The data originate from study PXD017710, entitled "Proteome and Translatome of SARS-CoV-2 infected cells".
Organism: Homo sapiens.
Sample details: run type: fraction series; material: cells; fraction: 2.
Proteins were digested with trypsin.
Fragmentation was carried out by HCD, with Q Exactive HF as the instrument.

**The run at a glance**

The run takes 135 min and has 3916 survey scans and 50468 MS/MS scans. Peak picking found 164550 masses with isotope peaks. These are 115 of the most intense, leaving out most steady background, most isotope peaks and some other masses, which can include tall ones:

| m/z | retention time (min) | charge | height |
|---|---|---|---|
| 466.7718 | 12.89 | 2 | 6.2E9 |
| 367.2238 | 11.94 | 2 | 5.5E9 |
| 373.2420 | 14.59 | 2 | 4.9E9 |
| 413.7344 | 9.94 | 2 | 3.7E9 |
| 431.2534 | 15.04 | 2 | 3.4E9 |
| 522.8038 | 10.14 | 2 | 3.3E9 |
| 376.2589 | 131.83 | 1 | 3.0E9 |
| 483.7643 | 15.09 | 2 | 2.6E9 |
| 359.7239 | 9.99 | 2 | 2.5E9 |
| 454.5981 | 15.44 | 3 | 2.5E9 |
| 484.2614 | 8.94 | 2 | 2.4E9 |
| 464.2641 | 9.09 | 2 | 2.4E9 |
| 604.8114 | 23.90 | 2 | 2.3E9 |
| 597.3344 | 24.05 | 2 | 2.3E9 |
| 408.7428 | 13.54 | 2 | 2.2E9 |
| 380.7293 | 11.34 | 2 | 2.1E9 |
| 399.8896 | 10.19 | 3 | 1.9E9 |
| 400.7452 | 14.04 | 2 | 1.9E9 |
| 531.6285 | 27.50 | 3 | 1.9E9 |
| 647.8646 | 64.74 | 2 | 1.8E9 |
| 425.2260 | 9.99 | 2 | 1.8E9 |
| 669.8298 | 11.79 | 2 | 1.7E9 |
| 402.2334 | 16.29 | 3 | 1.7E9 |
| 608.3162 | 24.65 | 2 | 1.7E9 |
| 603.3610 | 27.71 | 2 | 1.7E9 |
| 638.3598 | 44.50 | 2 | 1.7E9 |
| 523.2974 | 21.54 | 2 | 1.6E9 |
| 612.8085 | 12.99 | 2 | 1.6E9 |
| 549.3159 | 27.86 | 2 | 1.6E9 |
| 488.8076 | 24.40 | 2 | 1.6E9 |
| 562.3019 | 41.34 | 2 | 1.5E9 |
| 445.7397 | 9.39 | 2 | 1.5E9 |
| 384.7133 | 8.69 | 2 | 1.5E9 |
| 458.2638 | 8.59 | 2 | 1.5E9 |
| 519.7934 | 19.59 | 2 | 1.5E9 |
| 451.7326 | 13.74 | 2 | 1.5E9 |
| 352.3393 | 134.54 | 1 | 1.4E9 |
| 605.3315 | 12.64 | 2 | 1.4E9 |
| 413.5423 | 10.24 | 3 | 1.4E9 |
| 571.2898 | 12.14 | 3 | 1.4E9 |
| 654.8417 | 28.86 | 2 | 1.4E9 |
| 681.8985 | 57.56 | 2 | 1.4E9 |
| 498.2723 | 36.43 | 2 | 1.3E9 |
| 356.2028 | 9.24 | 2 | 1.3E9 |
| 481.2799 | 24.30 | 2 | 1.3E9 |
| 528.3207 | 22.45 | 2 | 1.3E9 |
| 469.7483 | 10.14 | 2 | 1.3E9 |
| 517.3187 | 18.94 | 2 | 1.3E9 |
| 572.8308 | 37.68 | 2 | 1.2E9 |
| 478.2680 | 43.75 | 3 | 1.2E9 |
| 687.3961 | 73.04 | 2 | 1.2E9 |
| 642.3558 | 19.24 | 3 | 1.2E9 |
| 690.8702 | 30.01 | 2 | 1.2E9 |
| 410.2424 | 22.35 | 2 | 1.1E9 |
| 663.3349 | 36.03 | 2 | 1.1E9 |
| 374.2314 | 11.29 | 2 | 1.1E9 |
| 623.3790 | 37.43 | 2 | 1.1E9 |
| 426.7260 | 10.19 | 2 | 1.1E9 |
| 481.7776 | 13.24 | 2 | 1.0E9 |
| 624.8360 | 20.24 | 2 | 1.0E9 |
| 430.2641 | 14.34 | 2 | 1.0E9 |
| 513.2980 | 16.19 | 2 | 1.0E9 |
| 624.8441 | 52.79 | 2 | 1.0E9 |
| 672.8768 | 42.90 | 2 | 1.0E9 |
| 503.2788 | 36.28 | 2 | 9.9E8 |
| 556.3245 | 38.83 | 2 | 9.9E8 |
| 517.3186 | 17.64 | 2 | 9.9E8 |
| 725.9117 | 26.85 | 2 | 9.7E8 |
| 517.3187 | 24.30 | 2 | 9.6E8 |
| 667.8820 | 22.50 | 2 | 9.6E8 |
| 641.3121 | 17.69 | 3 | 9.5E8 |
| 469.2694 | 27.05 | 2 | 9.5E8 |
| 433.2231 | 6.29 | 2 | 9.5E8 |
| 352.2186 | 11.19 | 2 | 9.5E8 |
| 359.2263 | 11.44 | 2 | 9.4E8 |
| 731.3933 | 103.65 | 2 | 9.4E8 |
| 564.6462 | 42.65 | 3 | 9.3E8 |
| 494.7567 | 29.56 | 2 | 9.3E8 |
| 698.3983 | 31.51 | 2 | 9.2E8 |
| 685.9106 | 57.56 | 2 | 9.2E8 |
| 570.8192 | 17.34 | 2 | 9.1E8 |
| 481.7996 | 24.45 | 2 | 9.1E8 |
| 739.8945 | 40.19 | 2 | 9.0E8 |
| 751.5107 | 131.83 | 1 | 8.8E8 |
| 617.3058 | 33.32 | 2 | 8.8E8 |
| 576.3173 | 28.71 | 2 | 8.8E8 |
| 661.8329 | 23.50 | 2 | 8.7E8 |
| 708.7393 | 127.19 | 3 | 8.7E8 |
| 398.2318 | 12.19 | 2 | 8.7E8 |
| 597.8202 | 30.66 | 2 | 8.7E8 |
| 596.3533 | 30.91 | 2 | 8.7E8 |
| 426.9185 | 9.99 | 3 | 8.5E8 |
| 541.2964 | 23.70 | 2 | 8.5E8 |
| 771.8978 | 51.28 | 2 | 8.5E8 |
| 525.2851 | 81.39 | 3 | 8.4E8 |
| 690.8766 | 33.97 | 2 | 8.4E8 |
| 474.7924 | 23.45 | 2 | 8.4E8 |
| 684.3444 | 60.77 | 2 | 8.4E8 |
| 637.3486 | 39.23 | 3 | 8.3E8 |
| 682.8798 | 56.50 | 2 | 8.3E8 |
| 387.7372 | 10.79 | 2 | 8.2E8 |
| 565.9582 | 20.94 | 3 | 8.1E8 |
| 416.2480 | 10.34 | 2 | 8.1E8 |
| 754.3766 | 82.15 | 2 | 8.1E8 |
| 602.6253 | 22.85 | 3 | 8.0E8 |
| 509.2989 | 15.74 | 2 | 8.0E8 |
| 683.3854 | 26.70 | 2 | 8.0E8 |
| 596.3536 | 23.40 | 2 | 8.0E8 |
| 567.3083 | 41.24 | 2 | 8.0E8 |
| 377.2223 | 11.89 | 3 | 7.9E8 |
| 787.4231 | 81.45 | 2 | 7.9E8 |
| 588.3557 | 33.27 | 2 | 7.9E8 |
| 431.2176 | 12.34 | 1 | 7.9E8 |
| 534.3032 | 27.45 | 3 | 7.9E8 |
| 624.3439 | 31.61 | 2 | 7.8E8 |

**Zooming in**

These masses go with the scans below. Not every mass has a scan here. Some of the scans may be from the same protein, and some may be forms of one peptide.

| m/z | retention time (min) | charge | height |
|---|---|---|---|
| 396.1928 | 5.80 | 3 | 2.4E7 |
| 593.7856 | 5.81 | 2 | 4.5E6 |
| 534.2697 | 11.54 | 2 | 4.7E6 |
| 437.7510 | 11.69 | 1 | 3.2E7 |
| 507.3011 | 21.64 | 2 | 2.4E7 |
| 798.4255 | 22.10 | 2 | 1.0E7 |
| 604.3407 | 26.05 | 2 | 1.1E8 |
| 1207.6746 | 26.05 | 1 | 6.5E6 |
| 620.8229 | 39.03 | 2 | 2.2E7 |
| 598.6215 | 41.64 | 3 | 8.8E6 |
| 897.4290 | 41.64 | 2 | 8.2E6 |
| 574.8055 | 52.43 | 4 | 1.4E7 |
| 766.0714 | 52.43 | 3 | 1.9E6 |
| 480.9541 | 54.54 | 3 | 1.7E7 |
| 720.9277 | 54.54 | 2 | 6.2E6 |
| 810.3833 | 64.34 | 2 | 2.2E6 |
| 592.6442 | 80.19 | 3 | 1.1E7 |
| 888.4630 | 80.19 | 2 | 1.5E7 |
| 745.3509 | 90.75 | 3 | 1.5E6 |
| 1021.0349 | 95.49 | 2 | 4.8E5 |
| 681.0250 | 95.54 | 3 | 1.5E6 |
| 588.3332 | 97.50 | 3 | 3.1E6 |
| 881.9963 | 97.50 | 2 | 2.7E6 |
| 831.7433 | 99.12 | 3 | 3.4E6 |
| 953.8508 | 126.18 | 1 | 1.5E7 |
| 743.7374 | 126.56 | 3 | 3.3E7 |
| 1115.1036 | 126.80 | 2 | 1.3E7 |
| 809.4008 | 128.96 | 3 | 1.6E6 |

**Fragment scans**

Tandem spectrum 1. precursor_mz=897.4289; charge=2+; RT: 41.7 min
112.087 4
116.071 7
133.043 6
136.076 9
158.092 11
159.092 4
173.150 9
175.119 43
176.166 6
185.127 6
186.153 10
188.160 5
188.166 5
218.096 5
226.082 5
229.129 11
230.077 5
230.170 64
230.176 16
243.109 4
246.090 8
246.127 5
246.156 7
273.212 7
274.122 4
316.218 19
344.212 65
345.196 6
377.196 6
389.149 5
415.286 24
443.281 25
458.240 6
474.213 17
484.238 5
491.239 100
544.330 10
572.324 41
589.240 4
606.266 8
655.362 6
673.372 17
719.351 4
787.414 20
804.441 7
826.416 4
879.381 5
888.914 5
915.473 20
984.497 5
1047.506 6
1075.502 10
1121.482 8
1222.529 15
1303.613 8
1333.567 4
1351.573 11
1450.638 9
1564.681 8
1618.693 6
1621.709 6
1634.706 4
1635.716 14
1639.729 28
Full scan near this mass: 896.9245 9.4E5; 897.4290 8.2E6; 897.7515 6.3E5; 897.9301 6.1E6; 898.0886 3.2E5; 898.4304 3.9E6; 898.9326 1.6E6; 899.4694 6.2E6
Fragment matches: y1 +R (175.12); y2 +A (246.16); y3 +M (377.20); y4 +N (491.24); y5 +D (606.27); y6 +L (719.35); y7 +C[+57.0215] (879.38); y9 +NQ (1121.48); y10 +T (1222.53); y11 +E (1351.57); y12 +V (1450.64); b1 +[+229.1629]-N (344.21); b2 +V (443.28); b3 +E (572.32); b4 +T (673.37); b5 +N (787.41); b6 +Q (915.47); b7 +C[+57.0215] (1075.50); b9 +LD (1303.61); y1-NH3 (158.09); y2-NH3 (229.13); y4-NH3 (474.21); y5-NH3 (589.24); y11-H2O (1333.57); b4-H2O (655.36); a1 (316.22); a2 (415.29); a3 (544.33); a7 (1047.51); p-NH3(2+) (888.91); NM-CO internal (218.10); DN internal (230.08); NQ internal (243.11); NM internal (246.09); C[+57.0215]L-CO internal (246.13); C[+57.0215]L internal (274.12); C[+57.0215]LD internal (389.15); imm. R-NH3 (112.09); imm. C(cam) (133.04); whole tag (230.17)
Interpretation: [+229.1629]-NVETNQC[+57.0215]LDNMAR (confidence 0.99)
From: Polypeptide N-acetylgalactosaminyltransferase 1 (GALNT1, Q10472)

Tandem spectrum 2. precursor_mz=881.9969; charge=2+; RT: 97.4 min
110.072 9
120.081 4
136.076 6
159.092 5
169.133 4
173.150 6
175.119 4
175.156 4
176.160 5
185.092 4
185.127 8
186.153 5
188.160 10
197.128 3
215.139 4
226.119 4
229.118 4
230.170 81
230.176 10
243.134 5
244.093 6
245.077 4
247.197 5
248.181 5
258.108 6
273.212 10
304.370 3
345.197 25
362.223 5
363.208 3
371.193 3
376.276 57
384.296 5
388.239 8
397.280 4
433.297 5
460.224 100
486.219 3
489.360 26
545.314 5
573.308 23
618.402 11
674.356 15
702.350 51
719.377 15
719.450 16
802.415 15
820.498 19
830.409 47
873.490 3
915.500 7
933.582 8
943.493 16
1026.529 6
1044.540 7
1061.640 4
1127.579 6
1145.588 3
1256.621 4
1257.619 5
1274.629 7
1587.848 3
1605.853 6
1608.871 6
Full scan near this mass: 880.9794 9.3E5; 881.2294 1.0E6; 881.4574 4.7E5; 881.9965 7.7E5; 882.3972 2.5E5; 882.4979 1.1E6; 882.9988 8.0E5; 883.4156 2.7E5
Fragment matches: y1 +K[+229.1629] (376.28); y2 +I (489.36); y3 +E (618.40); y4 +T (719.45); y5 +T (820.50); y6 +L (933.58); y7 +Q (1061.64); b1 +[+229.1629]-D (345.20); b2 +D (460.22); b3 +L (573.31); b4 +E (702.35); b5 +Q (830.41); b6 +L (943.49); b7 +T (1044.54); b8 +T (1145.59); b9 +E (1274.63); b7-H2O (1026.53); b8-H2O (1127.58); b9-H2O (1256.62); a3 (545.31); a4 (674.36); a5 (802.42); a6 (915.50); p-NH3(2+) (873.49); LT-H2O internal (197.13); LT internal (215.14); DL internal (229.12); LE internal (243.13); EQ internal (258.11); LEQ internal (371.19); DLEQ internal (486.22); whole tag (230.17); b9-H2O isotope (1257.62)
Interpretation: [+229.1629]-DDLEQLTTEIK[+229.1629] (confidence 0.99)
From: Syntaxin-3 (STX3, Q13277)

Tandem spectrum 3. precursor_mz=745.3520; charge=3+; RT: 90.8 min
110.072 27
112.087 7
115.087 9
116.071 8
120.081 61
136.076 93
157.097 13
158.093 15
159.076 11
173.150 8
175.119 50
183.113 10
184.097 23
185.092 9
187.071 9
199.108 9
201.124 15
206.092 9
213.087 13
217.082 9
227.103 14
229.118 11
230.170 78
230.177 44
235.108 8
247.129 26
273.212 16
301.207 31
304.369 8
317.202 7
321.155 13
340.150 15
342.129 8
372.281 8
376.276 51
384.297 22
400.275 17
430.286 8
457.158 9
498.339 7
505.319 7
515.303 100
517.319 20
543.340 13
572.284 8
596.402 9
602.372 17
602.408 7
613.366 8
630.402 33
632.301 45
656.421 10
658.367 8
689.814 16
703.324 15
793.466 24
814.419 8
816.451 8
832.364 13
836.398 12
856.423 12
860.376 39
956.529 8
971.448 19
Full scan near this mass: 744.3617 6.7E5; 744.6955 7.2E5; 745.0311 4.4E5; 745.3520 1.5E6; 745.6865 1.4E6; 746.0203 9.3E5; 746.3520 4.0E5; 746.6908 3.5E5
Fragment matches: y1 +R (175.12); y4 +SFY (572.28); y5 +M (703.32); y6 +E (832.36); y9(2+) +FQR (632.30); y10(2+) +D (689.81); y13(2+) +PED (860.38); b1 +[+229.1629]-A (301.21); b2 +V (400.28); b3 +D (515.30); b6 +PED (856.42); b7 +D (971.45); y1-NH3 (158.09); y2-NH3 (321.16); a1 (273.21); a2 (372.28); DP-CO internal (185.09); PE-CO internal (199.11); DP internal (213.09); PE internal (227.10); SF internal (235.11); DPE internal (342.13); DPED internal (457.16); imm. R-NH3 (112.09); imm. F (120.08); imm. Y (136.08); whole tag (230.17)
Interpretation: [+229.1629]-AVDPEDDFQREMSFYR (confidence 0.99)
From: Probable rRNA-processing protein EBP2 (EBNA1BP2, Q99848)

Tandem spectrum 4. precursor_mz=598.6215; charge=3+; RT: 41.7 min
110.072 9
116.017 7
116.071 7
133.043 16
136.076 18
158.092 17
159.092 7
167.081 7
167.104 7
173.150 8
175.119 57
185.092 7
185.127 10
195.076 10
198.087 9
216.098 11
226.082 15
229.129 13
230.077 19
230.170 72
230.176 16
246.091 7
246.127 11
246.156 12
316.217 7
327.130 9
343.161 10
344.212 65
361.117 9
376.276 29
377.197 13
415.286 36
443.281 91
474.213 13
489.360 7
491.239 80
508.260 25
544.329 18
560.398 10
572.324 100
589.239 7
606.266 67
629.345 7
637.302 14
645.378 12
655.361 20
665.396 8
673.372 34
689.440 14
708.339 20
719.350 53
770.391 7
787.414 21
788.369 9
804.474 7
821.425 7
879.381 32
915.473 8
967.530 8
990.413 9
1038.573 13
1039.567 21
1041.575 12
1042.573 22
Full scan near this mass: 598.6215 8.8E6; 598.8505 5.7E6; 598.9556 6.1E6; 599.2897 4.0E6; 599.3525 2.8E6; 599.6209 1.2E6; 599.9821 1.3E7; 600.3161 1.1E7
Same neutral mass as scan 1, at another charge and at about the same time. Shared peaks include scan 1's b6, y1, y2, y3, y4, y5, y6 and y7.
Fragment matches: y1 +R (175.12); y2 +A (246.16); y3 +M (377.20); y4 +N (491.24); y5 +D (606.27); y6 +L (719.35); y7 +C[+57.0215] (879.38); b1 +[+229.1629]-N (344.21); b2 +V (443.28); b3 +E (572.32); b4 +T (673.37); b5 +N (787.41); b6 +Q (915.47); y1-NH3 (158.09); y2-NH3 (229.13); y4-NH3 (474.21); y5-NH3 (589.24); y8-NH3 (990.41); b4-H2O (655.36); b5-NH3 (770.39); a1 (316.22); a2 (415.29); a3 (544.33); a4 (645.38); TN-H2O internal (198.09); TN internal (216.10); DN internal (230.08); NM internal (246.09); LDN internal (343.16); DNM internal (361.12); imm. C(cam) (133.04); whole tag (230.17)
Interpretation: [+229.1629]-NVETNQC[+57.0215]LDNMAR (confidence 0.99)
From: Polypeptide N-acetylgalactosaminyltransferase 1 (GALNT1, Q10472)

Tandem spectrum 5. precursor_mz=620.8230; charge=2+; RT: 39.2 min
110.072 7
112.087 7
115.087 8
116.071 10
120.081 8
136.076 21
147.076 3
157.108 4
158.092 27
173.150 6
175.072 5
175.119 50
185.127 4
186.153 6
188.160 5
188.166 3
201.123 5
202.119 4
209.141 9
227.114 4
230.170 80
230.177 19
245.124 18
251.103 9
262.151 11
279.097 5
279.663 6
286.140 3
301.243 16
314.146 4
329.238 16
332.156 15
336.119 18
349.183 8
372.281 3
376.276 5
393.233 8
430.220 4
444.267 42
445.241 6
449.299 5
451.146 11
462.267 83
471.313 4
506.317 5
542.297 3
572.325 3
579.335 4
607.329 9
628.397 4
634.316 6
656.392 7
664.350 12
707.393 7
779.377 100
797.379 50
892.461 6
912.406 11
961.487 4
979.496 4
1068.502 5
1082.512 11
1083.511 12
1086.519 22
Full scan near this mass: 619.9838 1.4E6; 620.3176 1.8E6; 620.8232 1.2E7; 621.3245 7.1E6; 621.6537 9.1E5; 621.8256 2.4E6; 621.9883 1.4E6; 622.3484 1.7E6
Fragment matches: y1 +R (175.12); y2 +S (262.15); y3 +S (349.18); y4 +I (462.27); y6 +GD (634.32); y7 +Y (797.38); y8 +D (912.41); b1 +[+229.1629]-V (329.24); b2 +D (444.27); b3 +Y (607.33); b4 +G (664.35); b5 +D (779.38); b6 +I (892.46); b7 +S (979.50); y1-H2O (157.11); y1-NH3 (158.09); y2-NH3 (245.12); y3-NH3 (332.16); y4-NH3 (445.24); b7-H2O (961.49); a1 (301.24); a3 (579.34); SS-CO internal (147.08); SS internal (175.07); IS internal (201.12); DY-CO internal (251.10); DY internal (279.10); GDI internal (286.14); DYG internal (336.12); DYGD internal (451.15); imm. R-NH3 (112.09); imm. Y (136.08); whole tag (230.17)
Interpretation: [+229.1629]-VDYGDISSR (confidence 0.99)
From: Polypeptide N-acetylgalactosaminyltransferase 1 (GALNT1, Q10472)

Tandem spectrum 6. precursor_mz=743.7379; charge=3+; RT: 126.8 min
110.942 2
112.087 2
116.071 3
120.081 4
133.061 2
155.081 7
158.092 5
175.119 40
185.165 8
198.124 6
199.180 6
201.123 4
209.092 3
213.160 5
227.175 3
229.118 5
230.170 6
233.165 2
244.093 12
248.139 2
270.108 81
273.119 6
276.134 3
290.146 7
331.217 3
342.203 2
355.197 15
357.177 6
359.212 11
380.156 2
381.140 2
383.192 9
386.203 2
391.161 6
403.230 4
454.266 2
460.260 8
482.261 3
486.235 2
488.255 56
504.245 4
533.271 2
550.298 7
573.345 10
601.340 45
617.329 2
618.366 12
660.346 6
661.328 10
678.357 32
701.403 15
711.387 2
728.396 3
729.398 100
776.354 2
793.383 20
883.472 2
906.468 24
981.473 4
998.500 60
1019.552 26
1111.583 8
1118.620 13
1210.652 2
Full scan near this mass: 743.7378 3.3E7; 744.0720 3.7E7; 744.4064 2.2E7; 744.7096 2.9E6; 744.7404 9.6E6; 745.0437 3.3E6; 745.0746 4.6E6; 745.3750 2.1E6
Fragment matches: y1 +R (175.12); y2 +D (290.15); y3 +I (403.23); y4 +F (550.30); y5 +Q (678.36); y6 +D (793.38); y7 +I (906.47); y8 +I (1019.55); y9 +V (1118.62); b1 +[+229.1629]-E (359.21); b2 +E (488.26); b3 +I (601.34); b4 +Q (729.40); b6 +PG (883.47); b7 +D (998.50); b8 +I (1111.58); b9 +V (1210.65); y1-NH3 (158.09); y2-NH3 (273.12); y3-NH3 (386.20); y4-NH3 (533.27); y5-H2O (660.35); y5-NH3 (661.33); y6-NH3 (776.35); b4-H2O (711.39); b7-NH3 (981.47); a1 (331.22); a2 (460.26); a3 (573.35); a4 (701.40); PG internal (155.08); IV-CO internal (185.17); II-CO internal (199.18); DI-CO internal (201.12); IV internal (213.16); II internal (227.18); DI internal (229.12); DQ internal (244.09); QF-CO internal (248.14); PGD internal (270.11); QF internal (276.13); IID internal (342.20); IDQ internal (357.18); PGDI internal (383.19); DQF internal (391.16); PGDIV internal (482.26); IDQF internal (504.25); imm. R-NH3 (112.09); imm. F (120.08); whole tag (230.17)
Interpretation: [+229.1629]-EEIQPGDIVIIDQFIDR (confidence 0.99)
From: S-methyl-5'-thioadenosine phosphorylase (MTAP, Q13126)

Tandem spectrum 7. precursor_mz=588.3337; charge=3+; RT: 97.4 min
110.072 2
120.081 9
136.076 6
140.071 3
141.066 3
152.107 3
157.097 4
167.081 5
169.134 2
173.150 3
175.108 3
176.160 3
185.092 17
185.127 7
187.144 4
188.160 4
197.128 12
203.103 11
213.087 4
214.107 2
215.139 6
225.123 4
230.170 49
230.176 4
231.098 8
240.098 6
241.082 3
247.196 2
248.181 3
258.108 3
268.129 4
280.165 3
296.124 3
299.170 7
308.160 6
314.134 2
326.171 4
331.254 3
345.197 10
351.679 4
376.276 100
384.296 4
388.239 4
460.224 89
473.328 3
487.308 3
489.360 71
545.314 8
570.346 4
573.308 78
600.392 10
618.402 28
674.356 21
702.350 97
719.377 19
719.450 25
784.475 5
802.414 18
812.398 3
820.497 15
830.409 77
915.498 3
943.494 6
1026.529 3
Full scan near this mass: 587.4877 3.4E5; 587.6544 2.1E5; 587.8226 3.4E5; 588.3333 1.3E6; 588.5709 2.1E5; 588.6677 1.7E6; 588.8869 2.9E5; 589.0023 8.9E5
Same neutral mass as scan 2, at another charge and at about the same time. Recurring here: that scan's b4, b5, b6, y1, y2, y3, y4 and y5.
Fragment matches: y1 +K[+229.1629] (376.28); y2 +I (489.36); y3 +E (618.40); y4 +T (719.45); y5 +T (820.50); b1 +[+229.1629]-D (345.20); b2 +D (460.22); b3 +L (573.31); b4 +E (702.35); b5 +Q (830.41); b6 +L (943.49); y3-H2O (600.39); b5-H2O (812.40); b7-H2O (1026.53); a3 (545.31); a4 (674.36); a5 (802.41); a6 (915.50); TT-CO internal (175.11); TT-H2O internal (185.09); LT-CO internal (187.14); LT-H2O internal (197.13); TT internal (203.10); TE-H2O internal (213.09); LT internal (215.14); TE internal (231.10); EQ-H2O internal (240.10); EQ internal (258.11); whole tag (230.17)
Interpretation: [+229.1629]-DDLEQLTTEIK[+229.1629] (confidence 0.99)
From: Syntaxin-3 (STX3, Q13277)

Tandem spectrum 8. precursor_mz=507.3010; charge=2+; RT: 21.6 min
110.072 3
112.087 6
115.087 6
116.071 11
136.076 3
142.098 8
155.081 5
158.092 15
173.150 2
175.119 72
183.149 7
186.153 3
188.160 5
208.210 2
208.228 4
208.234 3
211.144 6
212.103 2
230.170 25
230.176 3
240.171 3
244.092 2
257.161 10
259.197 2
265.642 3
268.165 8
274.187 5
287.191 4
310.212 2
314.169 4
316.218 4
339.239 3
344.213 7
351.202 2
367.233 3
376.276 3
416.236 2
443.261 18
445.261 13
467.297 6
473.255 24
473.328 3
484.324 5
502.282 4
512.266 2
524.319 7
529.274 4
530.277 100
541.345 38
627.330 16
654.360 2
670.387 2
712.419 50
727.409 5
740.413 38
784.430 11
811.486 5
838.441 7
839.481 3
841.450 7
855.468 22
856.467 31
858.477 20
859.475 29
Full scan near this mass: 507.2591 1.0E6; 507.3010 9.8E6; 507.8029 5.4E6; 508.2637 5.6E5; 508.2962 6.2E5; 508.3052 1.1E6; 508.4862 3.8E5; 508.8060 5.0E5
Fragment matches: y1 +R (175.12); y2 +V (274.19); y4 +PL (484.32); y5 +G (541.35); y6 +E (670.39); y7 +G (727.41); b1 +[+229.1629]-G (287.19); b2 +G (344.21); b3 +E (473.26); b4 +G (530.28); b5 +P (627.33); b6 +L (740.41); b7 +V (839.48); y1-NH3 (158.09); y2-NH3 (257.16); y4-NH3 (467.30); y5-NH3 (524.32); b4-H2O (512.27); a1 (259.20); a2 (316.22); a3 (445.26); a4 (502.28); a6 (712.42); a7 (811.49); GP internal (155.08); PL-CO internal (183.15); PL internal (211.14); GEG internal (244.09); GPL internal (268.17); PLV internal (310.21); GPLV internal (367.23); imm. R-NH3 (112.09); whole tag (230.17)
Interpretation: [+229.1629]-GGEGPLVR (confidence 0.99)
From: Inositol 1,4,5-trisphosphate-gated calcium channel ITPR3 (ITPR3, Q14573)

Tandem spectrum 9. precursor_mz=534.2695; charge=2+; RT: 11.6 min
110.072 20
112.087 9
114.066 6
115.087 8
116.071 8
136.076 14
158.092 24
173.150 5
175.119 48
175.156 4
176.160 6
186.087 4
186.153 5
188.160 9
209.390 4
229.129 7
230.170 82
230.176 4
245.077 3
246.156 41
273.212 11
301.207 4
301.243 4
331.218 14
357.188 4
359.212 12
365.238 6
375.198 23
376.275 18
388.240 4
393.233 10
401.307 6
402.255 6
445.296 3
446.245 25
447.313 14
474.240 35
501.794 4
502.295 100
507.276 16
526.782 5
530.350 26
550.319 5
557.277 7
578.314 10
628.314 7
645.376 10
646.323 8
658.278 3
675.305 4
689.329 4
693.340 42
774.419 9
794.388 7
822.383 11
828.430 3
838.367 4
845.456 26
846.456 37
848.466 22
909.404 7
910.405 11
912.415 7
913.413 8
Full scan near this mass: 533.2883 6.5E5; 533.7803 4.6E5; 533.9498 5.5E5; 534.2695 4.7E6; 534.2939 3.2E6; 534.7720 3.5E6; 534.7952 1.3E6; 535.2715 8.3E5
Fragment matches: y1 +R (175.12); y2 +A (246.16); y3 +E (375.20); y6 +NAD (675.31); b1 +[+229.1629]-Y (393.23); b2 +N (507.28); b3 +A (578.31); b4 +D (693.34); b5 +E (822.38); y1-NH3 (158.09); y2-NH3 (229.13); y3-H2O (357.19); y6-NH3 (658.28); a1 (365.24); a3 (550.32); a5 (794.39); imm. R-NH3 (112.09); imm. Y (136.08); whole tag (230.17)
Interpretation: [+229.1629]-YNADEAR (confidence 0.99)
From: Eukaryotic translation initiation factor 1A, Y-chromosomal (EIF1AY, O14602) (or a close relative)

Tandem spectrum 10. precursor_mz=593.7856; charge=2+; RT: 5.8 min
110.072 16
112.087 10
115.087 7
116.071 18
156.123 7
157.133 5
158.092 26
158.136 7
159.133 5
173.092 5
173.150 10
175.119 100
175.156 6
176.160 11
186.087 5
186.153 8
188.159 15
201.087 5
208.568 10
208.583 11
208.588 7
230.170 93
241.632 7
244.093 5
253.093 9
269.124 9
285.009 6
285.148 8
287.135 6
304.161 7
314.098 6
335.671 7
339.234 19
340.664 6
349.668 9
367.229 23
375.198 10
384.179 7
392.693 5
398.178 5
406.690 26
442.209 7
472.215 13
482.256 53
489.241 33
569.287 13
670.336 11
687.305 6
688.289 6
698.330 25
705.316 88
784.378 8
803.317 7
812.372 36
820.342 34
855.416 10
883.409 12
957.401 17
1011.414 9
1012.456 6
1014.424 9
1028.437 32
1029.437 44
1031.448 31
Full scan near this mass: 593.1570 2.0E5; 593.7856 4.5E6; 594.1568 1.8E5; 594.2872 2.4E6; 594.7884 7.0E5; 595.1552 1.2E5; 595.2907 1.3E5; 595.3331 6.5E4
Fragment matches: y1 +R (175.12); y2 +E (304.16); y3 +A (375.20); y4 +N (489.24); y6 +SE (705.32); y7 +D (820.34); b1 +[+229.1629]-H (367.23); b2 +D (482.26); b3 +S (569.29); b4 +E (698.33); b4(2+) (349.67); b5 +N (812.37); b5(2+) (406.69); b6 +A (883.41); b6(2+) (442.21); b7 +E (1012.46); y1-NH3 (158.09); y2-NH3 (287.14); y4-NH3 (472.22); y6-H2O (687.31); y6-NH3 (688.29); y7-NH3 (803.32); b4-H2O(2+) (340.66); b5-NH3(2+) (398.18); a1 (339.23); a4 (670.34); a5 (784.38); a6 (855.42); AE-CO internal (173.09); NA internal (186.09); AE internal (201.09); EN internal (244.09); imm. H (110.07); imm. R-NH3 (112.09); whole tag (230.17)
Interpretation: [+229.1629]-HDSENAER (confidence 0.99)
From: Inositol 1,4,5-trisphosphate-gated calcium channel ITPR3 (ITPR3, Q14573) (or a close relative)

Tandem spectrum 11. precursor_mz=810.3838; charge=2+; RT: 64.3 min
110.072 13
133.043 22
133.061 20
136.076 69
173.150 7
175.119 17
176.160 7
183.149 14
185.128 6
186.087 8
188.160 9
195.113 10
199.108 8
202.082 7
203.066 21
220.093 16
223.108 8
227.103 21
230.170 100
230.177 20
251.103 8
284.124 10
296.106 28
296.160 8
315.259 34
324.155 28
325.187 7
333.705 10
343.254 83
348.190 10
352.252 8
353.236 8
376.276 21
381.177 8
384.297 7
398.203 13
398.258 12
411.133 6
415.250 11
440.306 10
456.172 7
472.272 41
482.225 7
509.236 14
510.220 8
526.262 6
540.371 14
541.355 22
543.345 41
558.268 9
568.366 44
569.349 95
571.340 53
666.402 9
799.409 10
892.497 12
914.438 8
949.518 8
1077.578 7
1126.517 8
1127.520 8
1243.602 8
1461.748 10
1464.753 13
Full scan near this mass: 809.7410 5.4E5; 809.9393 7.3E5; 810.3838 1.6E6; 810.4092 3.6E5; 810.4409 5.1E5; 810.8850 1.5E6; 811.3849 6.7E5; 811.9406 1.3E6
Fragment matches: y1 +N (133.06); y2 +S (220.09); b1 +[+229.1629]-L (343.25); b2 +P (440.31); b3 +Q[+0.9840] (569.35); b4 +P (666.40); b6 +PE (892.50); b7 +G (949.52); b8 +Q (1077.58); y2-H2O (202.08); y2-NH3 (203.07); a1 (315.26); a3 (541.36); PEG internal (284.12); PQ[+0.9840]P internal (324.16); PPEG internal (381.18); C[+57.0215]YS internal (411.13); PPEGQ internal (509.24); imm. C(cam) (133.04); imm. Y (136.08); whole tag (230.17)
Interpretation: [+229.1629]-LPQ[+0.9840]PPEGQC[+57.0215]YSN (confidence 0.95)
From: Ubiquitin-conjugating enzyme E2 variant 1 (UBE2V1, Q13404)

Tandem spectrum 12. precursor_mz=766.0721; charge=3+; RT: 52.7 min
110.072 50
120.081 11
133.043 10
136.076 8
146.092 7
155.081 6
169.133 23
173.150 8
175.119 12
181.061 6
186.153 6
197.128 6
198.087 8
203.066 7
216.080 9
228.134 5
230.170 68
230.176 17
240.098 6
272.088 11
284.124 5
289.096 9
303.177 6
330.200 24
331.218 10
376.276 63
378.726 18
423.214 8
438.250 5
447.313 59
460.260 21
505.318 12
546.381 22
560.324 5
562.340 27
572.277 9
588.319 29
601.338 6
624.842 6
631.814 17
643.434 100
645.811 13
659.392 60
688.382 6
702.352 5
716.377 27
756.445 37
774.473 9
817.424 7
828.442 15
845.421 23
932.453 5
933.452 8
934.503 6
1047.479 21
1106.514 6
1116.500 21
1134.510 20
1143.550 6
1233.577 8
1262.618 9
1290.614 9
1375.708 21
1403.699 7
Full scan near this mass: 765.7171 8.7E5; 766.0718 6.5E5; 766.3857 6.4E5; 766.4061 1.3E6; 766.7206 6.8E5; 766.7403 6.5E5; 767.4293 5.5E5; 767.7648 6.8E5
Fragment matches: y1 +K[+229.1629] (376.28); y2 +E (505.32); y3 +G (562.34); y4 +P (659.39); y4(2+) (330.20); y5 +P (756.45); y5(2+) (378.73); b5 (828.44); b8 +EEG (1143.55); b8(2+) (572.28); b9 +F (1290.61); b9(2+) (645.81); b10 +L (1403.70); b10(2+) (702.35); y6-H2O(2+) (438.25); a1 (331.22); a9 (1262.62); a10 (1375.71); PGE internal (284.12); imm. H (110.07); imm. F (120.08); whole tag (230.17)
Interpretation: [+229.1629]-ERPTDEEGFLHPPGEK[+229.1629] (confidence 0.99)
From: Inositol 1,4,5-trisphosphate-gated calcium channel ITPR3 (ITPR3, Q14573)

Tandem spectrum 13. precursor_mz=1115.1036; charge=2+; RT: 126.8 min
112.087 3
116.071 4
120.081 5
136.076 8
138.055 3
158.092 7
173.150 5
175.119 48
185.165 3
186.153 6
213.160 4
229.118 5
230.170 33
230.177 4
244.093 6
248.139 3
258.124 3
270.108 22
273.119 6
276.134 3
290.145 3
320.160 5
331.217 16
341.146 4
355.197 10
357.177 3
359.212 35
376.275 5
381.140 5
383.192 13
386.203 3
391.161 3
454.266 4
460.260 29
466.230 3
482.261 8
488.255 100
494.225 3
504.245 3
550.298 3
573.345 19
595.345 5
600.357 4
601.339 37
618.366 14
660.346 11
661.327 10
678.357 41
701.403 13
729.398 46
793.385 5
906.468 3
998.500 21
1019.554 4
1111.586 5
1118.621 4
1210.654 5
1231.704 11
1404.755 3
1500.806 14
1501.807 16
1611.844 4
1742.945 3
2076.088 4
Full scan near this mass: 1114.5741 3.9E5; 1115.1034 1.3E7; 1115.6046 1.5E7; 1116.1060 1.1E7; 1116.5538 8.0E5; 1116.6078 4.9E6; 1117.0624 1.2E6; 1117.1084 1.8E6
Same neutral mass as scan 6, at another charge and at about the same time. Recurring here: that scan's y1, y2, y4, y5, y6, y7, y8 and y9.
Fragment matches: y1 +R (175.12); y2 +D (290.15); y4 +FI (550.30); y5 +Q (678.36); y6 +D (793.39); y7 +I (906.47); y8 +I (1019.55); y9 +V (1118.62); y10 +I (1231.70); y13 +PGD (1500.81); b1 +[+229.1629]-E (359.21); b2 +E (488.26); b3 +I (601.34); b4 +Q (729.40); b7 +PGD (998.50); b8 +I (1111.59); b9 +V (1210.65); y1-NH3 (158.09); y2-NH3 (273.12); y3-NH3 (386.20); y5-H2O (660.35); y5-NH3 (661.33); y14-NH3 (1611.84); a1 (331.22); a2 (460.26); a3 (573.35); a4 (701.40); IV-CO internal (185.17); IV internal (213.16); DI internal (229.12); DQ internal (244.09); QF-CO internal (248.14); PGD internal (270.11); QF internal (276.13); IDQ internal (357.18); PGDI internal (383.19); DQF internal (391.16); PGDIV internal (482.26); IDQF internal (504.25); PGDIVI internal (595.35); imm. R-NH3 (112.09); imm. F (120.08); whole tag (230.17); y13 isotope (1501.81)
Interpretation: [+229.1629]-EEIQPGDIVIIDQFIDR (confidence 0.99)
From: S-methyl-5'-thioadenosine phosphorylase (MTAP, Q13126)

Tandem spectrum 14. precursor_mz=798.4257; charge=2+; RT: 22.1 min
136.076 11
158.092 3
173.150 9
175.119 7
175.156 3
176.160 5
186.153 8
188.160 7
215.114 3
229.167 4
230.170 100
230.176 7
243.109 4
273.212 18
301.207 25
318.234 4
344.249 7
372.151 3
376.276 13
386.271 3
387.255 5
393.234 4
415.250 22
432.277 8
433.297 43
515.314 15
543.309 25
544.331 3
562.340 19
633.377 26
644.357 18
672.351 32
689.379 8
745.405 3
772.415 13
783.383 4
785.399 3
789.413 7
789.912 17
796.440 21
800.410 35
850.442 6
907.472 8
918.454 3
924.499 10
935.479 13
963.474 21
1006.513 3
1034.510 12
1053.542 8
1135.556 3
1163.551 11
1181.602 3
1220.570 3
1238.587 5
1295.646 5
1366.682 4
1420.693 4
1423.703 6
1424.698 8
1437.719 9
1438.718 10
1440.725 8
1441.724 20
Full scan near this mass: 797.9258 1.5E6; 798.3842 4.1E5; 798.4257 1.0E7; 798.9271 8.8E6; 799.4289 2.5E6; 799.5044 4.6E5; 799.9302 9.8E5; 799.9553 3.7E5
Fragment matches: y1 +K[+229.1629] (376.28); y2 +G (433.30); y3 +E (562.34); y4 +A (633.38); y5 +Y (796.44); y6 +Q (924.50); y7 +E (1053.54); y8 +Q (1181.60); y9 +N (1295.65); b1 +[+229.1629]-A (301.21); b2 +N (415.25); b3 +Q (543.31); b4 +E (672.35); b5 +Q (800.41); b6 +Y (963.47); b7 +A (1034.51); b8 +E (1163.55); b9 +G (1220.57); y3-H2O (544.33); y6-NH3 (907.47); b5-NH3 (783.38); a1 (273.21); a2 (387.26); a3 (515.31); a4 (644.36); a5 (772.42); a6 (935.48); a7 (1006.51); a8 (1135.56); p-H2O(2+) (789.41); p-NH3(2+) (789.91); NQ-CO internal (215.11); NQ internal (243.11); NQE internal (372.15); imm. Y (136.08); whole tag (230.17)
Interpretation: [+229.1629]-ANQEQYAEGK[+229.1629] (confidence 0.99)
From: Mortality factor 4-like protein 1 (MORF4L1, Q9UBU8)

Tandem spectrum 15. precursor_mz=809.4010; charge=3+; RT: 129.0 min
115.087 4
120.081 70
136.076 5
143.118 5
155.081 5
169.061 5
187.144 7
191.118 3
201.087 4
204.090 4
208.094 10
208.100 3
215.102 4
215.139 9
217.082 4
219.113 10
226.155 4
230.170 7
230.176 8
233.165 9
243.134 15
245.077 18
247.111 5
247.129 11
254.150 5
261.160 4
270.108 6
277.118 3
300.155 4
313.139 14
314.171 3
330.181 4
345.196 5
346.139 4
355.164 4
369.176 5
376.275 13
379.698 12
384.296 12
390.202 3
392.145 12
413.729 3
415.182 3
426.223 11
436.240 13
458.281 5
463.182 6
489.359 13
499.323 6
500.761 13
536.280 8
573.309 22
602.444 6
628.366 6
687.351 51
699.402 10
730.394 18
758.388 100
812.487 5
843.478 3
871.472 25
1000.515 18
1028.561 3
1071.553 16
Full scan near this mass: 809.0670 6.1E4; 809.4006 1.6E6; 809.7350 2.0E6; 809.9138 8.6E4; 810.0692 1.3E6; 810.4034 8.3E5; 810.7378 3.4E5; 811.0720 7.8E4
Fragment matches: y2 +LD (247.13); b1 +[+229.1629]-D (345.20); b2 +L (458.28); b3 +D (573.31); b4 +N (687.35); b5 +A (758.39); b6 +I (871.47); b7 +E (1000.52); b8 +A (1071.55); a5 (730.39); a6 (843.48); TL-CO internal (187.14); FA-CO internal (191.12); EA internal (201.09); VD internal (215.10); TL internal (215.14); DE-CO internal (217.08); FA internal (219.11); FL-CO internal (233.17); IE internal (243.13); DE internal (245.08); FL internal (261.16); EF internal (277.12); EAV internal (300.16); AIE internal (314.17); FLE internal (390.20); DEF internal (392.15); EAVD internal (415.18); DEFA internal (463.18); imm. F (120.08); whole tag (230.17)
Interpretation: [+229.1629]-DLDNAIEAVDEFAFLEGTLD (confidence 0.90)
From: DNA polymerase epsilon subunit 4 (POLE4, Q9NR33)

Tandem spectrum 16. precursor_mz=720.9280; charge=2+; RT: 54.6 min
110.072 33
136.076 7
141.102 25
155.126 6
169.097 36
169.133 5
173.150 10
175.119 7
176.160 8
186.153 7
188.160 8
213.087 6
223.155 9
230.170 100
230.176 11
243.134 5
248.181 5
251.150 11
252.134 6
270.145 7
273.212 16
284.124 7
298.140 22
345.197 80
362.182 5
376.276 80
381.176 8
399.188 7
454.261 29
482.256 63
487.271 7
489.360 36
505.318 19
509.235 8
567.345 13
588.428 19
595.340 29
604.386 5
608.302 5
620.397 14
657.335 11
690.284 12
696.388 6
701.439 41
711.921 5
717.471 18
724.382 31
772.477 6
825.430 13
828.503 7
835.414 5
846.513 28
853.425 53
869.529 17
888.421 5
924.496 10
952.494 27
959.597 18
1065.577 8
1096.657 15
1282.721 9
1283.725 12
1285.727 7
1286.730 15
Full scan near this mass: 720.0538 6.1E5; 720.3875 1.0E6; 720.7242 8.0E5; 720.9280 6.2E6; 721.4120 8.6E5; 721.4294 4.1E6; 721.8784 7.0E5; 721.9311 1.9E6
Fragment matches: y1 +K[+229.1629] (376.28); y2 +L (489.36); y3 +V (588.43); y4 +E (717.47); y5 +E (846.51); y6 +L (959.60); y7 +H (1096.66); b1 +[+229.1629]-D (345.20); b2 +H (482.26); b3 +L (595.34); b4 +E (724.38); b5 +E (853.43); b6 +V (952.49); b7 +L (1065.58); y5-H2O (828.50); b5-H2O (835.41); a2 (454.26); a3 (567.35); a4 (696.39); a5 (825.43); a6 (924.50); p-H2O(2+) (711.92); HL-CO internal (223.16); LE internal (243.13); HL internal (251.15); HLEE internal (509.24); imm. H (110.07); whole tag (230.17)
Interpretation: [+229.1629]-DHLEEVLK[+229.1629] (confidence 0.99)
From: Inositol 1,4,5-trisphosphate-gated calcium channel ITPR3 (ITPR3, Q14573)

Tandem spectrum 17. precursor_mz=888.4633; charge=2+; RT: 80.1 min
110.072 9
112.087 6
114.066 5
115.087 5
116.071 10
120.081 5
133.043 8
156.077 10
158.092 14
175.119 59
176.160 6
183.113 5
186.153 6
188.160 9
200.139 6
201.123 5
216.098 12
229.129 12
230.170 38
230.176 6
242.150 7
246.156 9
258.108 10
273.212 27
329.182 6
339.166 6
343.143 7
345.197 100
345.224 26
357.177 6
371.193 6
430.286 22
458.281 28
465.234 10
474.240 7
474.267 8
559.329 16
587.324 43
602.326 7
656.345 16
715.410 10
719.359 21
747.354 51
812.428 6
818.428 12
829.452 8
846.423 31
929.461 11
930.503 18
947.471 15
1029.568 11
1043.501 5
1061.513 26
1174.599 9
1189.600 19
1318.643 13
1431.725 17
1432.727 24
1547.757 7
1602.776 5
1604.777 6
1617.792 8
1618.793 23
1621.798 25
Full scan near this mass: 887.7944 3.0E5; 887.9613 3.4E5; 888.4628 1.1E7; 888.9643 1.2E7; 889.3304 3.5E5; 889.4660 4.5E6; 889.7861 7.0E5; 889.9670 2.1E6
Fragment matches: y1 +R (175.12); y2 +A (246.16); y3 +V (345.22); y4 +E (474.27); y5 +Q (602.33); y6 +L (715.41); y7 +N (829.45); y8 +T (930.50); y9 +V (1029.57); y10 +C[+57.0215] (1189.60); y11 +E (1318.64); b1 +[+229.1629]-D (345.20); b2 +L (458.28); b3 +E (587.32); b4 +C[+57.0215] (747.35); b5 +V (846.42); b6 +T (947.47); b7 +N (1061.51); b8 +L (1174.60); y1-NH3 (158.09); y2-NH3 (229.13); y7-NH3 (812.43); b6-H2O (929.46); b7-H2O (1043.50); a2 (430.29); a3 (559.33); a4 (719.36); a5 (818.43); VT-H2O internal (183.11); VT internal (201.12); TN internal (216.10); LQ internal (242.15); QE internal (258.11); TNL internal (329.18); QEV-H2O internal (339.17); QEV internal (357.18); LQE internal (371.19); imm. R-NH3 (112.09); imm. C(cam) (133.04); whole tag (230.17)
Interpretation: [+229.1629]-DLEC[+57.0215]VTNLQEVAR (confidence 0.99)
From: Lysosomal protective protein (CTSA, P10619)

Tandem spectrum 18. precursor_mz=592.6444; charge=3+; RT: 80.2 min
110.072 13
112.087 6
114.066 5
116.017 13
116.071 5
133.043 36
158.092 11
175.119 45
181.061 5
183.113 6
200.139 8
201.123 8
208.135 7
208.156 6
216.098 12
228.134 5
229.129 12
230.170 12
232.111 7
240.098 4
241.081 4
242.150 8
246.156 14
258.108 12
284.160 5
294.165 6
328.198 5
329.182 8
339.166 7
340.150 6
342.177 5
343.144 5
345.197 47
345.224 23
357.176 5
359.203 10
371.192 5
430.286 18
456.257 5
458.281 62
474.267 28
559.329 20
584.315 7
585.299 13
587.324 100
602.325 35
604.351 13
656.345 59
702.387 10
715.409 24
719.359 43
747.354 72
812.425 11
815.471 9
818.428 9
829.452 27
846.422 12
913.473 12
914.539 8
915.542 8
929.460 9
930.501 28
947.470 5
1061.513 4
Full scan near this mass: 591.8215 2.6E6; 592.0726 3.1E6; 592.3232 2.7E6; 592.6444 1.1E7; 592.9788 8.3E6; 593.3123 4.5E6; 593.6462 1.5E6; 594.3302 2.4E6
Same neutral mass as scan 17, at another charge and at about the same time. Recurring here: that scan's y1, y2, y3, y4, y5, y6, y7 and y8.
Fragment matches: y1 +R (175.12); y2 +A (246.16); y3 +V (345.22); y4 +E (474.27); y5 +Q (602.33); y6 +L (715.41); y7 +N (829.45); y8 +T (930.50); b1 +[+229.1629]-D (345.20); b2 +L (458.28); b3 +E (587.32); b4 +C[+57.0215] (747.35); b5 +V (846.42); b6 +T (947.47); b7 +N (1061.51); y1-NH3 (158.09); y2-NH3 (229.13); y3-NH3 (328.20); y4-H2O (456.26); y5-H2O (584.32); y5-NH3 (585.30); y7-NH3 (812.43); y8-NH3 (913.47); b6-H2O (929.46); a2 (430.29); a3 (559.33); a4 (719.36); a5 (818.43); VT-H2O internal (183.11); NL-CO internal (200.14); VT internal (201.12); TN internal (216.10); NL internal (228.13); QE-H2O internal (240.10); LQ internal (242.15); QE internal (258.11); TNL internal (329.18); QEV-H2O internal (339.17); QEV internal (357.18); LQE internal (371.19); imm. R-NH3 (112.09); imm. C(cam) (133.04); whole tag (230.17)
Interpretation: [+229.1629]-DLEC[+57.0215]VTNLQEVAR (confidence 0.99)
From: Lysosomal protective protein (CTSA, P10619)

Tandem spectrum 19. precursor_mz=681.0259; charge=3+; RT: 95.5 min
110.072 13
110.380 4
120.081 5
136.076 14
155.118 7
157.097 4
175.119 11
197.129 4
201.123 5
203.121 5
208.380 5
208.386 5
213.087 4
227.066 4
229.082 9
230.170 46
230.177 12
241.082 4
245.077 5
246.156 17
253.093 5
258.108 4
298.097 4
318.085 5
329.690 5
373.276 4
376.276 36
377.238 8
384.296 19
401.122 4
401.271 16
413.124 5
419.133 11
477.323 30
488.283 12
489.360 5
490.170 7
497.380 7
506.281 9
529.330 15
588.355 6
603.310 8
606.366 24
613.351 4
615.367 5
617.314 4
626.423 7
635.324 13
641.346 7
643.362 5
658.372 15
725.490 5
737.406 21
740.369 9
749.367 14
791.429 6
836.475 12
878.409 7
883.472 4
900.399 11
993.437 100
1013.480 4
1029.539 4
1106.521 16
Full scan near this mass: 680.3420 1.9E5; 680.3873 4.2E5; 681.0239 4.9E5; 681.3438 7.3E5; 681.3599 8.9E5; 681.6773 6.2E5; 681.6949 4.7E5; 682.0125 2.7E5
Fragment matches: y1 +K[+229.1629] (376.28); y2 +T (477.32); y3 +E (606.37); y4 +M (737.41); y5 +V (836.48); b1 +[+229.1629]-F (377.24); b2 +E (506.28); b3 +E (635.32); b4 +N (749.37); b5 +E (878.41); b6 +D (993.44); b7 +I (1106.52); y3-H2O (588.36); b3-H2O (617.31); ED-H2O internal (227.07); ED internal (245.08); imm. F (120.08); whole tag (230.17)
Interpretation: [+229.1629]-FEENEDIVVMETK[+229.1629] (confidence 0.99)
From: Inositol 1,4,5-trisphosphate-gated calcium channel ITPR3 (ITPR3, Q14573)

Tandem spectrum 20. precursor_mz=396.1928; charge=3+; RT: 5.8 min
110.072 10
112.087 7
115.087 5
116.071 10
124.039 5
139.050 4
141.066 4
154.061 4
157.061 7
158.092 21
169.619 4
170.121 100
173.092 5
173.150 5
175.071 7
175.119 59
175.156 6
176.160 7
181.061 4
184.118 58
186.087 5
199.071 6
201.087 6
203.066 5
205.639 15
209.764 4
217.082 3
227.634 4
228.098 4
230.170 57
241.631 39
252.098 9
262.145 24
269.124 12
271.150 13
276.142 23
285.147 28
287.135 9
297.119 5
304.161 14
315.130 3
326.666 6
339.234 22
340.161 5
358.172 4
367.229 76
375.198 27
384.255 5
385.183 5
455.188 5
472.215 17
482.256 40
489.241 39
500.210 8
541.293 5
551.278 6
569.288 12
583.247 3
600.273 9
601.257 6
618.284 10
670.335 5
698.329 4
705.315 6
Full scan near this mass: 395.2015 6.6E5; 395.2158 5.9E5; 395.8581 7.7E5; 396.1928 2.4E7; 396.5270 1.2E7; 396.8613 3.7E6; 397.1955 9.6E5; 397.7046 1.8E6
Same neutral mass as scan 10, in a different charge state and at about the same time. The peaks in common include scan 10's b2, b3, b4, y1, y2, y3, y4 and y6.
Fragment matches: y1 +R (175.12); y2 +E (304.16); y3 +A (375.20); y4 +N (489.24); y5 +E (618.28); y6 +S (705.32); b1 +[+229.1629]-H (367.23); b1(2+) (184.12); b2 +D (482.26); b2(2+) (241.63); b3 +S (569.29); b3(2+) (285.15); b4 +E (698.33); y1-NH3 (158.09); y2-NH3 (287.14); y3-NH3 (358.17); y4-NH3 (472.22); y5-H2O (600.27); y5-NH3 (601.26); b3-H2O (551.28); b3-H2O(2+) (276.14); a1 (339.23); a3 (541.29); a4 (670.34); AE-CO internal (173.09); DS-CO internal (175.07); NA internal (186.09); SE-H2O internal (199.07); AE internal (201.09); DS internal (203.07); SE internal (217.08); ENA-H2O internal (297.12); ENA internal (315.13); imm. H (110.07); imm. R-NH3 (112.09); whole tag (230.17)
Interpretation: [+229.1629]-HDSENAER (confidence 0.99)
From: Inositol 1,4,5-trisphosphate-gated calcium channel ITPR3 (ITPR3, Q14573) (or a close relative)

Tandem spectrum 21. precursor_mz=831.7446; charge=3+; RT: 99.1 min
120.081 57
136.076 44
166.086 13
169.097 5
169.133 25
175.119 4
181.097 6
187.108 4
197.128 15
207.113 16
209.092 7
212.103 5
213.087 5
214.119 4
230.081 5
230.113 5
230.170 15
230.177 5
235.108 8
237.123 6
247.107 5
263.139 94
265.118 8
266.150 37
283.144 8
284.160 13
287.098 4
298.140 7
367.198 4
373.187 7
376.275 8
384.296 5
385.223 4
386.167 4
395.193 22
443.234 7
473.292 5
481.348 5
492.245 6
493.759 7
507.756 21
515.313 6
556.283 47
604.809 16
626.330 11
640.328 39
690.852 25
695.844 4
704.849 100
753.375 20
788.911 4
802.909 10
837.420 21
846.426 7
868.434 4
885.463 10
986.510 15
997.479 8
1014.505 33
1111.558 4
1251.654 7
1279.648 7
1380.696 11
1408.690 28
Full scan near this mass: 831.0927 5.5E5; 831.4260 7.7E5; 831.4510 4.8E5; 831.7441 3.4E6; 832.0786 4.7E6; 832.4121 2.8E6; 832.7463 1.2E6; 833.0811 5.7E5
Fragment matches: no assignments
Interpretation: no confident match

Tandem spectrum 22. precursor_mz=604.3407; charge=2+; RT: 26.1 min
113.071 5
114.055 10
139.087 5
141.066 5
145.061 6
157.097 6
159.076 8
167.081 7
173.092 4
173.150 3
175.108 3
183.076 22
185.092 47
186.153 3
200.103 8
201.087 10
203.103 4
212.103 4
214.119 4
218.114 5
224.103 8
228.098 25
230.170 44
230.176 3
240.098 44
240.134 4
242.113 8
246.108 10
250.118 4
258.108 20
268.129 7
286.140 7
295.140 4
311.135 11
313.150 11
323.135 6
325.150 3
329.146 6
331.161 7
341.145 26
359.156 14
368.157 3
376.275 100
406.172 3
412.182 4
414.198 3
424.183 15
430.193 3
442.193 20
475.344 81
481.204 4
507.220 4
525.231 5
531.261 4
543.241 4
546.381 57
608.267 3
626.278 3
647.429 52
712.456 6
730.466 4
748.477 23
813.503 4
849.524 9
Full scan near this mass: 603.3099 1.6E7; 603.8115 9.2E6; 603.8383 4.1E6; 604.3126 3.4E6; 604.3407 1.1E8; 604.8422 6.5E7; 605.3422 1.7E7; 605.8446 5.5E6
Fragment matches: y1 +K[+229.1629] (376.28); y2 +V (475.34); y3 +A (546.38); y4 +T (647.43); y5 +T (748.48); y6 +T (849.52); b1 +[+42.0106]-A (114.06); b2 +S (201.09); b3 +G (258.11); b4 +T (359.16); y5-H2O (730.47); b2-H2O (183.08); b3-H2O (240.10); b4-H2O (341.15); b5-H2O (442.19); b6-H2O (543.24); a2 (173.09); a4 (331.16); GT-H2O internal (141.07); SG internal (145.06); GT internal (159.08); TT-CO internal (175.11); TT-H2O internal (185.09); TT internal (203.10); SGT-H2O internal (228.10); SGT internal (246.11); whole tag (230.17)
Interpretation: [+42.0106]-ASGTTTTAVK[+229.1629] (confidence 0.99)
From: S-methyl-5'-thioadenosine phosphorylase (MTAP, Q13126)

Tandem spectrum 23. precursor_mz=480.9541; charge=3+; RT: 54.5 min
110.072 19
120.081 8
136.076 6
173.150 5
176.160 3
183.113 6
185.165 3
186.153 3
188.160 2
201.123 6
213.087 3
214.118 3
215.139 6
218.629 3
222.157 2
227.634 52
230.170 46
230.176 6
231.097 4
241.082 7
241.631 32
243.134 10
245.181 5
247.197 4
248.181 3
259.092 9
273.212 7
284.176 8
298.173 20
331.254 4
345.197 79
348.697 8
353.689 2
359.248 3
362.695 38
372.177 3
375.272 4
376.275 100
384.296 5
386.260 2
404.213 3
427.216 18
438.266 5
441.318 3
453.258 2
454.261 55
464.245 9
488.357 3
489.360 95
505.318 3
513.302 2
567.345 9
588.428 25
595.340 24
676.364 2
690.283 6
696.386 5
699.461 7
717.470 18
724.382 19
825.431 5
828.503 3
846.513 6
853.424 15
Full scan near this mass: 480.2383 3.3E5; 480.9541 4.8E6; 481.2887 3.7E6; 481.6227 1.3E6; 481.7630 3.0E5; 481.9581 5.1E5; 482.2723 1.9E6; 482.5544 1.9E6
Same neutral mass as scan 16, in a different charge state and at about the same time. Shared peaks include scan 16's b3, b4, b5, y1, y2, y3, y4 and y5.
Fragment matches: y1 +K[+229.1629] (376.28); y2 +L (489.36); y2(2+) (245.18); y3 +V (588.43); y4 +E (717.47); y5 +E (846.51); b1 +[+229.1629]-D (345.20); b2(2+) +H (241.63); b3 +L (595.34); b3(2+) (298.17); b4 +E (724.38); b4(2+) (362.70); b5 +E (853.42); b5(2+) (427.22); y1-NH3 (359.25); y4-H2O (699.46); y5-H2O (828.50); b2-H2O (464.25); b4-H2O(2+) (353.69); a2 (454.26); a3 (567.35); a4 (696.39); a5 (825.43); LE-CO internal (215.14); EE-CO internal (231.10); EE-H2O internal (241.08); LE internal (243.13); EE internal (259.09); LEE internal (372.18); imm. H (110.07); whole tag (230.17)
Interpretation: [+229.1629]-DHLEEVLK[+229.1629] (confidence 0.99)
From: Inositol 1,4,5-trisphosphate-gated calcium channel ITPR3 (ITPR3, Q14573)

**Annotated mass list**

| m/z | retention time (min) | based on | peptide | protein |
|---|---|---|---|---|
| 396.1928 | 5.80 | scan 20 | [+229.1629]-HDSENAER | ITPR3 (or a close relative) |
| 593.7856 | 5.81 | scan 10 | [+229.1629]-HDSENAER | ITPR3 (or a close relative) |
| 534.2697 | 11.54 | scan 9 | [+229.1629]-YNADEAR | EIF1AY (or a close relative) |
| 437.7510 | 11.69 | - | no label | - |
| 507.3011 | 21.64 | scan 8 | [+229.1629]-GGEGPLVR | ITPR3 |
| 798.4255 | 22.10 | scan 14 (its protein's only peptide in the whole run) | [+229.1629]-ANQEQYAEGK[+229.1629] | MORF4L1 (rests on one peptide) |
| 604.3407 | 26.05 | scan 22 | [+42.0106]-ASGTTTTAVK[+229.1629] | MTAP |
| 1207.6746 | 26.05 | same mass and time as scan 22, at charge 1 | [+42.0106]-ASGTTTTAVK[+229.1629] | MTAP |
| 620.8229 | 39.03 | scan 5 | [+229.1629]-VDYGDISSR | GALNT1 |
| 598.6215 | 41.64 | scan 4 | [+229.1629]-NVETNQC[+57.0215]LDNMAR | GALNT1 |
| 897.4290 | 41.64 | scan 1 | [+229.1629]-NVETNQC[+57.0215]LDNMAR | GALNT1 |
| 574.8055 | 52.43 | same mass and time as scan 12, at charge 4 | [+229.1629]-ERPTDEEGFLHPPGEK[+229.1629] | ITPR3 |
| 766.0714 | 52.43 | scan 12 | [+229.1629]-ERPTDEEGFLHPPGEK[+229.1629] | ITPR3 |
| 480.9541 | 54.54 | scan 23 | [+229.1629]-DHLEEVLK[+229.1629] | ITPR3 |
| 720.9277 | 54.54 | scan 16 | [+229.1629]-DHLEEVLK[+229.1629] | ITPR3 |
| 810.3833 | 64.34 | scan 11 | [+229.1629]-LPQ[+0.9840]PPEGQC[+57.0215]YSN | UBE2V1 |
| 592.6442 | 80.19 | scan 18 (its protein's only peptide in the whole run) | [+229.1629]-DLEC[+57.0215]VTNLQEVAR | CTSA (rests on one peptide) |
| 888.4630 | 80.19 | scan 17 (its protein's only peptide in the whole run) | [+229.1629]-DLEC[+57.0215]VTNLQEVAR | CTSA (rests on one peptide) |
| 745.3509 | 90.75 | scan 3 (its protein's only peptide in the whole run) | [+229.1629]-AVDPEDDFQREMSFYR | EBNA1BP2 (rests on one peptide) |
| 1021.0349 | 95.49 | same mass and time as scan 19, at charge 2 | [+229.1629]-FEENEDIVVMETK[+229.1629] | ITPR3 |
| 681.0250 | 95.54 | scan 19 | [+229.1629]-FEENEDIVVMETK[+229.1629] | ITPR3 |
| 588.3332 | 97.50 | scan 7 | [+229.1629]-DDLEQLTTEIK[+229.1629] | STX3 |
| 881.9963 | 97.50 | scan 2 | [+229.1629]-DDLEQLTTEIK[+229.1629] | STX3 |
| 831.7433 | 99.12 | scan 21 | no label | - |
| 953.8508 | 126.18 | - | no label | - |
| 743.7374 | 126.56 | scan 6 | [+229.1629]-EEIQPGDIVIIDQFIDR | MTAP |
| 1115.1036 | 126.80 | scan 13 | [+229.1629]-EEIQPGDIVIIDQFIDR | MTAP |
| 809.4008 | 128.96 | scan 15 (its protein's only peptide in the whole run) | [+229.1629]-DLDNAIEAVDEFAFLEGTLD | POLE4 (rests on one peptide) |

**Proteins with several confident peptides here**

- Scans 1, 4 and 5: 2 peptides of Polypeptide N-acetylgalactosaminyltransferase 1 (GALNT1, Q10472). These scans cover residues 391-399 and 436-448 of its 559 residues.
- Scans 6, 13 and 22: 2 peptides of S-methyl-5'-thioadenosine phosphorylase (MTAP, Q13126). These scans cover residues 2-11 and 100-116 of its 283 residues.
- Scans 8, 10, 12, 16, 19, 20 and 23: 5 peptides of Inositol 1,4,5-trisphosphate-gated calcium channel ITPR3 (ITPR3, Q14573). These scans cover residues 229-236, 530-537, 956-968, 1149-1164 and 2008-2015 of its 2671 residues. 1 of the peptides could also come from a close relative.